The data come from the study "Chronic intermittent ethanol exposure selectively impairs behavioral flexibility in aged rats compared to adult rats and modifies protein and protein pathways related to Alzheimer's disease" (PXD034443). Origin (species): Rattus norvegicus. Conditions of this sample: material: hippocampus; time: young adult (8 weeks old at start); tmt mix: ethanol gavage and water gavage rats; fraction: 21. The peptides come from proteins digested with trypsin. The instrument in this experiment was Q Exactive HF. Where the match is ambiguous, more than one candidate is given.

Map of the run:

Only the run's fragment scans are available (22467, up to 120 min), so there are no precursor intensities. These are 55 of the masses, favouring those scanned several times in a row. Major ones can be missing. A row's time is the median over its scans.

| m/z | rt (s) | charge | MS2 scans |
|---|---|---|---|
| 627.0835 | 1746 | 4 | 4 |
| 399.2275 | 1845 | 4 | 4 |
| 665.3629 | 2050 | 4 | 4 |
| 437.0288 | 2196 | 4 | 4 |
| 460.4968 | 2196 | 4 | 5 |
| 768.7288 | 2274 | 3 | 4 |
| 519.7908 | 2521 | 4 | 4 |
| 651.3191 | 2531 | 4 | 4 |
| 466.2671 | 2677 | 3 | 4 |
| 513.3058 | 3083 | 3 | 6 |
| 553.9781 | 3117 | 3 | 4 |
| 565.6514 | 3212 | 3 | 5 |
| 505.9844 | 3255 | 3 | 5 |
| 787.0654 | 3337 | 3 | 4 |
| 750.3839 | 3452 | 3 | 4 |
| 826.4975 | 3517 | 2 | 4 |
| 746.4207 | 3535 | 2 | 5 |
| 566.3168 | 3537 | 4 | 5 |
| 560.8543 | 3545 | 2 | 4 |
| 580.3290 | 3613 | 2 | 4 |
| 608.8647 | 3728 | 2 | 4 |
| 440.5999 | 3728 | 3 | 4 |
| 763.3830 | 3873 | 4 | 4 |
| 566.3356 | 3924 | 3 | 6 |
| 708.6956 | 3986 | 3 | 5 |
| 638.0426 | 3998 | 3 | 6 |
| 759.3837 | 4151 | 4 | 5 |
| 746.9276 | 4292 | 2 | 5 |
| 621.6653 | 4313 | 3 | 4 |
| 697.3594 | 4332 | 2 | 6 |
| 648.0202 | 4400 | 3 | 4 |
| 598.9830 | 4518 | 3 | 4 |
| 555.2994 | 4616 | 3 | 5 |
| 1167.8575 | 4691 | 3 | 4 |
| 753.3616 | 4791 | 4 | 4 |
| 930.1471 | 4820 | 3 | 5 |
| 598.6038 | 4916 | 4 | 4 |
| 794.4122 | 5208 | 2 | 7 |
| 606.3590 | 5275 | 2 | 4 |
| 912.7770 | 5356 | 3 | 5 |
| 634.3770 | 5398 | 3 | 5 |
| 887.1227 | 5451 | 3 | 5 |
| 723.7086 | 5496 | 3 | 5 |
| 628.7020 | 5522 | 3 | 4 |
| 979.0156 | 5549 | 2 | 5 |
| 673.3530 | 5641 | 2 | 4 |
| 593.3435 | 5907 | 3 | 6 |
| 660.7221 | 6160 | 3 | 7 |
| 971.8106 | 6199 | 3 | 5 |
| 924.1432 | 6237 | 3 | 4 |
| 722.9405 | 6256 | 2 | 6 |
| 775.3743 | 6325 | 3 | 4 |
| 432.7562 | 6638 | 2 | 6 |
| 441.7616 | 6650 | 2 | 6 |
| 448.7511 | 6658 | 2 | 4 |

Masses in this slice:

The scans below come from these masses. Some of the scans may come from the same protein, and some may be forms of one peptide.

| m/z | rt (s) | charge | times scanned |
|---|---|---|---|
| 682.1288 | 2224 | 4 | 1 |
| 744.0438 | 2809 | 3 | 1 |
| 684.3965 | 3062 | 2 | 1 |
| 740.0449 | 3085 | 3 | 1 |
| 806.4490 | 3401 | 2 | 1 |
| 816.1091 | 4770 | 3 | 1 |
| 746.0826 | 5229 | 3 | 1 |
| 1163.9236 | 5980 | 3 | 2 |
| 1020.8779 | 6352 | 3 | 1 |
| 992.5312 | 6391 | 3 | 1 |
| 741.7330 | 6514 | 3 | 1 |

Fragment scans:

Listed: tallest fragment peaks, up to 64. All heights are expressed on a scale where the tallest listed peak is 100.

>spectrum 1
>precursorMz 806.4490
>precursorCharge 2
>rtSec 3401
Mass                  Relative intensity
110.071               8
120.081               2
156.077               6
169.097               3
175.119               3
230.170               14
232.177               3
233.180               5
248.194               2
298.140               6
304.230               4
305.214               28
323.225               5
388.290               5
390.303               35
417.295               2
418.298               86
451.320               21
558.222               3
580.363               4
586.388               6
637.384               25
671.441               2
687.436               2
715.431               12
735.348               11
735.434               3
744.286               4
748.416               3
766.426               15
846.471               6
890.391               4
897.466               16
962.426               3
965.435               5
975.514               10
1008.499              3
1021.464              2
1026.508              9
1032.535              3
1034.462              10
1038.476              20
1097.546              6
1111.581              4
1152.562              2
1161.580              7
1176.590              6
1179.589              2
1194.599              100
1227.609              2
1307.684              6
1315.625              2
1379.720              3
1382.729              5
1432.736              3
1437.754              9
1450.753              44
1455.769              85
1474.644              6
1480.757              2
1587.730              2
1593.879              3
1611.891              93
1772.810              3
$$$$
Possible sequences:
1. [TMTpro]-LPAEMEGEK[TMTpro], 0.99
From: Probable tRNA(His) guanylyltransferase (Thg1l, Q5M965)
Ions assigned: 169.097 is int(PA), 298.140 is int(PAE), 305.214 is whole tag, 390.303 is a(1), 418.298 is b(1), 451.320 is y(1), 558.222 is int(PAEME), 580.363 is y(2), 586.388 is b(3), 637.384 is y(3), 687.436 is a(4), 715.431 is b(4), 748.416 is y(4)-H2O, 766.426 is y(4), 846.471 is b(5), 897.466 is y(5), 975.514 is b(6), 1008.499 is y(6)-H2O, 1026.508 is y(6), 1032.535 is b(7), 1097.546 is y(7), 1161.580 is b(8), 1176.590 is y(8)-H2O, 1194.599 is y(8), 1611.891 is p

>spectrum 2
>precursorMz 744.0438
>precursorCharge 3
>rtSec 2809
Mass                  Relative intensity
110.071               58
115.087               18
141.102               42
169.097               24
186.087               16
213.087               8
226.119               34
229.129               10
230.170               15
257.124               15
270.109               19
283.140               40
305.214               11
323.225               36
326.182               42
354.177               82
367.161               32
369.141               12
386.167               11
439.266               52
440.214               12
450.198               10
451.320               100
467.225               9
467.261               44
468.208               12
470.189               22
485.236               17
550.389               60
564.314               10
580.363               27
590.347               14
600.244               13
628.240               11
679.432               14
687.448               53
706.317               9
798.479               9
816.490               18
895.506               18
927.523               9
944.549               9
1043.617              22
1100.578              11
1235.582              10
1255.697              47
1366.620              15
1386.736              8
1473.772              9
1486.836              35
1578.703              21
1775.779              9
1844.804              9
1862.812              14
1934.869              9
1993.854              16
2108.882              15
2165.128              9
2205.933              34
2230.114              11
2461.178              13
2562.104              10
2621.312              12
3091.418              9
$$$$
Possible sequences:
1. QEQVPGEADPQGVSEVEK[TMTpro], 0.90
From: Opioid growth factor receptor (Ogfr, Q9QXY4)
Ions assigned: 305.214 is whole tag, 369.141 is b(3)-NH3, 386.167 is b(3), 451.320 is y(1), 467.225 is b(4)-H2O, 468.208 is b(4)-NH3, 485.236 is b(4), 580.363 is y(2), 679.432 is y(3), 895.506 is y(5), 2230.114 is p

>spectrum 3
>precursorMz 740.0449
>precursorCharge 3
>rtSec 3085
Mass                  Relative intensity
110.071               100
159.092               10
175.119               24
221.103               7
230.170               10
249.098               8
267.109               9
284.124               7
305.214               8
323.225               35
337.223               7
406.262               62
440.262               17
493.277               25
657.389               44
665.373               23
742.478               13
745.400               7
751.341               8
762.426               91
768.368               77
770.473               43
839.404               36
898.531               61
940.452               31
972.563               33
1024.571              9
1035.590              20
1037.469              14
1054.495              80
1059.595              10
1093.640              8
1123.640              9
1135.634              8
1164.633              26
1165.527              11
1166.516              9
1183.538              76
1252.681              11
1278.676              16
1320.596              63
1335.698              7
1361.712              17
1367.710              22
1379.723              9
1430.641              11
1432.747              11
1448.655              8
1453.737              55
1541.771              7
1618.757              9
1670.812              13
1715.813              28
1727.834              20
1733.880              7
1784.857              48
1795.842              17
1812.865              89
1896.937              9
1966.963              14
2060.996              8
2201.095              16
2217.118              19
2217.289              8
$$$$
Possible sequences:
1. [TMTpro]-TPPGLQHENTAPADYFR, 0.99
From: Nucleoporin p58/p45 (Nup58, P70581)
Ions assigned: 110.071 is imm(H), 175.119 is y(1), 249.098 is int(HE-H2O), 267.109 is int(HE), 284.124 is int(PAD), 305.214 is whole tag, 406.262 is b(1), 493.277 is int(PPGLQ), 657.389 is b(4), 742.478 is a(5), 751.341 is y(6)-NH3, 768.368 is y(6), 770.473 is b(5), 839.404 is y(7), 898.531 is b(6), 940.452 is y(8), 1035.590 is b(7), 1037.469 is y(9)-NH3, 1054.495 is y(9), 1164.633 is b(8), 1165.527 is y(10)-H2O, 1166.516 is y(10)-NH3, 1183.538 is y(10), 1278.676 is b(9), 1320.596 is y(11), 1361.712 is b(10)-H2O, 1379.723 is b(10), 1430.641 is y(12)-H2O, 1432.747 is b(11)-H2O, 1448.655 is y(12), 1618.757 is y(14), 1715.813 is y(15), 1733.880 is b(14), 1795.842 is y(16)-NH3, 1812.865 is y(16), 1896.937 is b(15)

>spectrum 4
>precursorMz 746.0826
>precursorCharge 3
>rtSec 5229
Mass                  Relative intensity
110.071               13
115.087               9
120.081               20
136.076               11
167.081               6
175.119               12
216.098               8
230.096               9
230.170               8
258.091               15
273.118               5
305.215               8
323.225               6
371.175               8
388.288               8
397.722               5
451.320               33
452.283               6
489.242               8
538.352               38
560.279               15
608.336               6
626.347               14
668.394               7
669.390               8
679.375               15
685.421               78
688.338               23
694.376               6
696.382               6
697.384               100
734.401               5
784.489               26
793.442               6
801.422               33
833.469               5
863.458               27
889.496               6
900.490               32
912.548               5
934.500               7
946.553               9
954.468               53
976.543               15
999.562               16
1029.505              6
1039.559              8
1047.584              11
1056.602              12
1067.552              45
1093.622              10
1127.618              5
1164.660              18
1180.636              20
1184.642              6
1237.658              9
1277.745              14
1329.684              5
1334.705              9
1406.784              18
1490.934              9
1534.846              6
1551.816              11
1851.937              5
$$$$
Possible sequences:
1. [TMTpro]-FSSAPC[Carbamidomethyl]LLGSQVFSK[TMTpro], 0.99
From: E3 ubiquitin-protein ligase TRIM35 (Trim35, Q5RKG6)
Ions assigned: 120.081 is imm(F), 216.098 is int(SQ), 230.096 is int(PC[Carbamidomethyl]-CO), 258.091 is int(PC[Carbamidomethyl]), 273.118 is int(GSQ), 305.215 is whole tag, 371.175 is int(PC[Carbamidomethyl]L), 451.320 is y(1), 452.283 is b(1), 538.352 is y(2), 608.336 is b(3)-H2O, 626.347 is b(3), 668.394 is y(3)-NH3, 669.390 is a(4), 679.375 is b(4)-H2O, 685.421 is y(3), 697.384 is b(4), 784.489 is y(4), 912.548 is y(5), 954.468 is b(6), 1039.559 is a(7), 1056.602 is y(7), 1067.552 is b(7), 1180.636 is b(8), 1237.658 is b(9), 1551.816 is b(12)

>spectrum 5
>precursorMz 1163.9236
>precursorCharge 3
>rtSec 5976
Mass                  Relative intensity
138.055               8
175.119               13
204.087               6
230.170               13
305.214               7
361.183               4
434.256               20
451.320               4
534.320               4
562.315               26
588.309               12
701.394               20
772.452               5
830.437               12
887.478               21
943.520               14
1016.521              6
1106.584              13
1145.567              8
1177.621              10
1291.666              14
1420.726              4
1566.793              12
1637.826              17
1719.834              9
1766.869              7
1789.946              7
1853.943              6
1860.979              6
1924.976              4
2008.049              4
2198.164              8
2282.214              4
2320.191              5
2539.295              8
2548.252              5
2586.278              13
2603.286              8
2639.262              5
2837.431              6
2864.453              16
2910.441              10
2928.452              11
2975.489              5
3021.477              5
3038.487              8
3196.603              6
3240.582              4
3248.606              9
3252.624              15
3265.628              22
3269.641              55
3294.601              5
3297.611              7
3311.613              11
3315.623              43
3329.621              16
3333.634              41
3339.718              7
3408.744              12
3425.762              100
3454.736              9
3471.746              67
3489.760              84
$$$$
Possible sequences: unassigned

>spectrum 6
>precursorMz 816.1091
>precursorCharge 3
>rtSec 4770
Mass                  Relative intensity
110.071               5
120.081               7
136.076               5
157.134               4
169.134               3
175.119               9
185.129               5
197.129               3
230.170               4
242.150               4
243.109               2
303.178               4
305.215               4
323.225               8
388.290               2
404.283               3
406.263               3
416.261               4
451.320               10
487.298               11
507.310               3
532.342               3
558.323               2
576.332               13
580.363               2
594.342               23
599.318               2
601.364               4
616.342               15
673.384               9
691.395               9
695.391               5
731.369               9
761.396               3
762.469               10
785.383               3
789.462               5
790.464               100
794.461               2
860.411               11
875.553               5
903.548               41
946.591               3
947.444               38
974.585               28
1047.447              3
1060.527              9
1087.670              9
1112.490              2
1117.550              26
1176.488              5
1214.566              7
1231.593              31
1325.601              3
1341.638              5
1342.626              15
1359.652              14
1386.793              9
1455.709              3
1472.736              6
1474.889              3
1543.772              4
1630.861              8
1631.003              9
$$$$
Possible sequences:
1. [TMTpro]-TTSPVIALQNGLSEDEALQR, 0.99
From: AN1-type zinc finger protein 2B (Zfand2b, Q4KLG9)
Ions assigned: 157.134 is int(IA-CO), 169.134 is int(PV-CO), 175.119 is y(1), 185.129 is int(IA), 197.129 is int(PV), 242.150 is int(LQ), 243.109 is int(QN), 303.178 is y(2), 305.215 is whole tag, 406.263 is b(1), 416.261 is y(3), 487.298 is y(4), 507.310 is b(2), 576.332 is b(3)-H2O, 594.342 is b(3), 599.318 is y(5)-NH3, 616.342 is y(5), 673.384 is b(4)-H2O, 691.395 is b(4), 731.369 is y(6), 762.469 is a(5), 790.464 is b(5), 860.411 is y(7), 875.553 is a(6), 903.548 is b(6), 946.591 is a(7), 947.444 is y(8), 974.585 is b(7), 1060.527 is y(9), 1087.670 is b(8), 1117.550 is y(10), 1214.566 is y(11)-NH3, 1231.593 is y(11), 1341.638 is y(12)-H2O, 1342.626 is y(12)-NH3, 1359.652 is y(12), 1386.793 is b(11), 1455.709 is y(13)-NH3, 1472.736 is y(13), 1543.772 is y(14)

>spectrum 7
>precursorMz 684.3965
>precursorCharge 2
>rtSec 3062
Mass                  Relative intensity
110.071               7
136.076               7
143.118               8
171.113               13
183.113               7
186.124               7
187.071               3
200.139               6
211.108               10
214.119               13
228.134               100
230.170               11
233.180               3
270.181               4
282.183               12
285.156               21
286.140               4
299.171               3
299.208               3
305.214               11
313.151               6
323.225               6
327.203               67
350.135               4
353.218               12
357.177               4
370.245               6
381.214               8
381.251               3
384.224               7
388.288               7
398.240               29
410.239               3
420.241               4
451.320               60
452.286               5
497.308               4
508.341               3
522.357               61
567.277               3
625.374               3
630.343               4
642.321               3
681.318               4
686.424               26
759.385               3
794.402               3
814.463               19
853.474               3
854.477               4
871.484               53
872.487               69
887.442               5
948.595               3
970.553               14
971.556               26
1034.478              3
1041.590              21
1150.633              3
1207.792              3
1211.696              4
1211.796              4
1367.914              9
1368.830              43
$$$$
Possible sequences:
1. LNVAVGEYAK[TMTpro], 0.99
From: Isoamyl acetate-hydrolyzing esterase 1 homolog (Iah1, Q711G3)
Ions assigned: 136.076 is imm(Y), 143.118 is int(VA-CO), 171.113 is int(VA), 186.124 is int(NV-CO), 187.071 is int(GE), 200.139 is a(2), 211.108 is b(2)-NH3, 214.119 is int(NV), 228.134 is b(2), 270.181 is int(VAV), 285.156 is int(NVA), 286.140 is int(VGE), 299.208 is a(3), 305.214 is whole tag, 327.203 is b(3), 350.135 is int(GEY), 357.177 is int(AVGE), 370.245 is a(4), 381.214 is b(4)-NH3, 384.224 is int(NVAV), 398.240 is b(4), 451.320 is y(1), 497.308 is b(5), 522.357 is y(2), 814.463 is y(4), 853.474 is y(5)-H2O, 871.484 is y(5), 970.553 is y(6), 1041.590 is y(7)

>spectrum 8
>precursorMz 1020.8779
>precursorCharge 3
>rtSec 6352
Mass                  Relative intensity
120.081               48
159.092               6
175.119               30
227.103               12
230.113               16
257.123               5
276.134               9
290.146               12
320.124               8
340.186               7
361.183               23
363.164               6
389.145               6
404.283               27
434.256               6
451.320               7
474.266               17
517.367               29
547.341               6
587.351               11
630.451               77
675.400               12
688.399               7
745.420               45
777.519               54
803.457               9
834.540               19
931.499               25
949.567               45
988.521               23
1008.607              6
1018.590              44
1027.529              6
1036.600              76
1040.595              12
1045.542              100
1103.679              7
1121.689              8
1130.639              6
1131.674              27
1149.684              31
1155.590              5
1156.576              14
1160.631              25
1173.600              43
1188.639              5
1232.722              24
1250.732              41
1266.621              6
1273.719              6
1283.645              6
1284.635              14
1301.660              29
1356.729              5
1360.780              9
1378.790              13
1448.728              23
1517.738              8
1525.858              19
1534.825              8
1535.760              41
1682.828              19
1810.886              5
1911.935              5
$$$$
Possible sequences:
1. [TMTpro]-VLLFGDSITQFSFQQGGWGTLLADR, 0.99
From: Isoamyl acetate-hydrolyzing esterase 1 homolog (Iah1, Q711G3)
Ions assigned: 120.081 is imm(F), 159.092 is imm(W), 175.119 is y(1), 230.113 is int(TQ), 257.123 is int(QQ), 276.134 is int(QF), 290.146 is y(2), 320.124 is int(FGD), 361.183 is y(3), 363.164 is int(QFS), 404.283 is b(1), 474.266 is y(4), 517.367 is b(2), 587.351 is y(5), 630.451 is b(3), 688.399 is y(6), 745.420 is y(7), 777.519 is b(4), 834.540 is b(5), 931.499 is y(8), 949.567 is b(6), 988.521 is y(9), 1008.607 is a(7), 1018.590 is b(7)-H2O, 1027.529 is y(10)-H2O, 1036.600 is b(7), 1045.542 is y(10), 1121.689 is a(8), 1131.674 is b(8)-H2O, 1149.684 is b(8), 1155.590 is y(11)-H2O, 1156.576 is y(11)-NH3, 1173.600 is y(11), 1232.722 is b(9)-H2O, 1250.732 is b(9), 1283.645 is y(12)-H2O, 1284.635 is y(12)-NH3, 1301.660 is y(12), 1360.780 is b(10)-H2O, 1378.790 is b(10), 1448.728 is y(13), 1517.738 is y(14)-H2O, 1525.858 is b(11), 1535.760 is y(14), 1682.828 is y(15), 1810.886 is y(16), 1911.935 is y(17)

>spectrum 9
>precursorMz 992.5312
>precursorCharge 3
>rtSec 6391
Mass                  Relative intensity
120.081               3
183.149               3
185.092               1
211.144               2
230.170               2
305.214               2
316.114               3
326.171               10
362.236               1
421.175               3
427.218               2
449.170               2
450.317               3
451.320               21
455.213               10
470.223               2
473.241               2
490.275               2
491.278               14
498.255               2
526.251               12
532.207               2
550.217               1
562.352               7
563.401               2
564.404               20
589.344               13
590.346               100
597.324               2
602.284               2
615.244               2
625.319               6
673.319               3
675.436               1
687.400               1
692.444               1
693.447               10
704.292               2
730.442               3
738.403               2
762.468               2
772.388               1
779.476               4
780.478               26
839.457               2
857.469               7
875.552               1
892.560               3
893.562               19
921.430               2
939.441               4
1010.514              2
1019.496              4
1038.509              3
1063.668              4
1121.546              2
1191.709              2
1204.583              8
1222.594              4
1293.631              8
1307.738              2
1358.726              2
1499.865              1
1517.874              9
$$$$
Possible sequences:
1. [TMTpro]-GEVPC[Trioxidation]TVTTAFPLDEAVLSELK[TMTpro], 0.85
2. anything else, 0.15
From: ATP synthase peripheral stalk subunit OSCP, mitochondrial (Atp5po, Q06647)
Ions assigned: 120.081 is imm(F), 183.149 is int(PL-CO), 211.144 is int(PL), 305.214 is whole tag, 316.114 is int(DEA), 326.171 is int(EVP), 362.236 is b(1), 449.170 is int(VPC[Trioxidation]T), 451.320 is y(1), 455.213 is int(PLDE), 473.241 is int(FPLD), 491.278 is b(2), 526.251 is int(PLDEA), 550.217 is int(PC[Trioxidation]TVT), 562.352 is a(3), 564.404 is y(2), 590.346 is b(3), 625.319 is int(PLDEAV), 675.436 is y(3)-H2O, 687.400 is b(4), 693.447 is y(3), 762.468 is y(4)-H2O, 780.478 is y(4), 875.552 is y(5)-H2O, 893.562 is y(5), 921.430 is b(6)-H2O, 939.441 is b(6), 1010.514 is a(7), 1038.509 is b(7), 1063.668 is y(7), 1121.546 is b(8)-H2O, 1222.594 is b(9)-H2O, 1293.631 is b(10)-H2O, 1307.738 is y(9), 1499.865 is y(11)-H2O, 1517.874 is y(11)

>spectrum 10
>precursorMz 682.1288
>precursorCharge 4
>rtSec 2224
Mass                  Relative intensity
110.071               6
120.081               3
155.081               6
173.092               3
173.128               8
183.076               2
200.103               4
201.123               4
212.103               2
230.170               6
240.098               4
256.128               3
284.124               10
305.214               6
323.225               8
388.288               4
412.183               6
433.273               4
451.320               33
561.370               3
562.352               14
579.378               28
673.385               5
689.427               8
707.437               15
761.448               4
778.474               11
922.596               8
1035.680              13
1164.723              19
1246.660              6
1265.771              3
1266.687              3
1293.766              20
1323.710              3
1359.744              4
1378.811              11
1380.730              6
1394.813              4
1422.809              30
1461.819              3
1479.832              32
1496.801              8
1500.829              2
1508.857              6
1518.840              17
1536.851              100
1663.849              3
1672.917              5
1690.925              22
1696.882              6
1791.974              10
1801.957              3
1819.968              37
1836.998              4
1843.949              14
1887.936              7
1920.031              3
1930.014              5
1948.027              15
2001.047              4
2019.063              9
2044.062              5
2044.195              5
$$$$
Possible sequences:
1. [TMTpro]-QGK[TMTpro]LEEEGGPGEQAQQK[TMTpro], 0.99
From: Transcription elongation factor A like 5 (Tceal5, M0RDJ7)
Ions assigned: 155.081 is int(GP), 200.103 is int(QA), 212.103 is int(GGP), 284.124 is int(PGE), 305.214 is whole tag, 412.183 is int(PGEQ), 433.273 is b(1), 451.320 is y(1), 561.370 is y(2)-H2O, 562.352 is y(2)-NH3, 579.378 is y(2), 689.427 is y(3)-H2O, 707.437 is y(3), 761.448 is y(4)-NH3, 778.474 is y(4), 922.596 is b(3), 1035.680 is b(4), 1164.723 is b(5), 1246.660 is y(9), 1265.771 is a(6), 1293.766 is b(6), 1394.813 is a(7), 1422.809 is b(7), 1461.819 is b(8)-H2O, 1479.832 is b(8), 1508.857 is a(9), 1518.840 is b(9)-H2O, 1536.851 is b(9), 1672.917 is b(11)-H2O, 1690.925 is b(11), 1791.974 is a(12), 1801.957 is b(12)-H2O, 1819.968 is b(12), 1920.031 is a(13), 1930.014 is b(13)-H2O, 1948.027 is b(13), 2001.047 is b(14)-H2O, 2019.063 is b(14)

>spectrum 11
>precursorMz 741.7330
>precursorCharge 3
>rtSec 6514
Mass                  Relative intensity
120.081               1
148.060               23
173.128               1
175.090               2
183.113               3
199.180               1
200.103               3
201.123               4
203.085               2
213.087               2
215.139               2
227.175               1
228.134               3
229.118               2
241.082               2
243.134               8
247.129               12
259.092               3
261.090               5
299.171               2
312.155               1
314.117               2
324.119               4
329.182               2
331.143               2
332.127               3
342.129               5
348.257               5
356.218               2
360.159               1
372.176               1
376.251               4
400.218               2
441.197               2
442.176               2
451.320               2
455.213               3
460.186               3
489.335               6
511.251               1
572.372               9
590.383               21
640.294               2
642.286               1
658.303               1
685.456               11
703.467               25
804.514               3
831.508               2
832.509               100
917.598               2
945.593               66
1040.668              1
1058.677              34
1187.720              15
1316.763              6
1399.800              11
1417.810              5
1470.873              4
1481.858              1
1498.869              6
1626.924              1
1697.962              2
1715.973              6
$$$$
Possible sequences:
1. [TMTpro]-ALTLELLEETVQAMEVE with an M+1 precursor, 0.99
From: Proteasome subunit beta type-10 (Psmb10, Q4KM35)
Ions assigned: 148.060 is y(1), 173.128 is int(TV-CO), 175.090 is int(AM-CO), 183.113 is int(TV-H2O), 199.180 is int(LL-CO), 200.103 is int(QA), 201.123 is int(TV), 203.085 is int(AM), 215.139 is int(LT), 227.175 is int(LL), 228.134 is int(VQ), 229.118 is y(2)-H2O, 241.082 is int(EE-H2O), 243.134 is int(LE), 247.129 is y(2), 259.092 is int(EE), 261.090 is int(ME), 299.171 is int(VQA), 314.117 is int(AME-H2O), 329.182 is int(TVQ), 331.143 is int(QAM), 332.127 is int(AME), 348.257 is a(1), 356.218 is int(LEL), 360.159 is int(MEV), 372.176 is int(LEE), 376.251 is b(1), 400.218 is int(TVQA), 460.186 is int(QAME), 489.335 is b(2), 572.372 is b(3)-H2O, 590.383 is b(3), 685.456 is b(4)-H2O, 703.467 is b(4), 804.514 is a(5), 832.509 is b(5), 917.598 is a(6), 945.593 is b(6), 1040.668 is b(7)-H2O, 1058.677 is b(7), 1187.720 is b(8), 1316.763 is b(9), 1399.800 is b(10)-H2O, 1417.810 is b(10), 1498.869 is b(11)-H2O, 1626.924 is b(12)-H2O, 1697.962 is b(13)-H2O, 1715.973 is b(13)

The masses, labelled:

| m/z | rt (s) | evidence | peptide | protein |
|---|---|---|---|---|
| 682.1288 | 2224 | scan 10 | [TMTpro]-QGK[TMTpro]LEEEGGPGEQAQQK[TMTpro] | Tceal5 |
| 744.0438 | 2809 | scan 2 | QEQVPGEADPQGVSEVEK[TMTpro] | Ogfr |
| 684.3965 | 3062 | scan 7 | LNVAVGEYAK[TMTpro] | Iah1 |
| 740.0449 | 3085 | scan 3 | [TMTpro]-TPPGLQHENTAPADYFR | Nup58 |
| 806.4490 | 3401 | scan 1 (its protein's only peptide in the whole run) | [TMTpro]-LPAEMEGEK[TMTpro] | Thg1l (rests on one peptide) |
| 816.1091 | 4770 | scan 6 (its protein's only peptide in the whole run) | [TMTpro]-TTSPVIALQNGLSEDEALQR | Zfand2b (rests on one peptide) |
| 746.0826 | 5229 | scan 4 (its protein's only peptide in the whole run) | [TMTpro]-FSSAPC[Carbamidomethyl]LLGSQVFSK[TMTpro] | Trim35 (rests on one peptide) |
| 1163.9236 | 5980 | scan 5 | unknown | - |
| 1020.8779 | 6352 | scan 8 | [TMTpro]-VLLFGDSITQFSFQQGGWGTLLADR | Iah1 |
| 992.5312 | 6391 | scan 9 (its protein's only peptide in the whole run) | [TMTpro]-GEVPC[Trioxidation]TVTTAFPLDEAVLSELK[TMTpro] | Atp5po (rests on one peptide) |
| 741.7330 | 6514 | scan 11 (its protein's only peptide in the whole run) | [TMTpro]-ALTLELLEETVQAMEVE with an M+1 precursor | Psmb10 (rests on one peptide) |

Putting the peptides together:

- Scans 7 and 8: 2 peptides of Isoamyl acetate-hydrolyzing esterase 1 homolog (Iah1, Q711G3). These scans cover residues 18-42 and 155-164 of its 249 residues.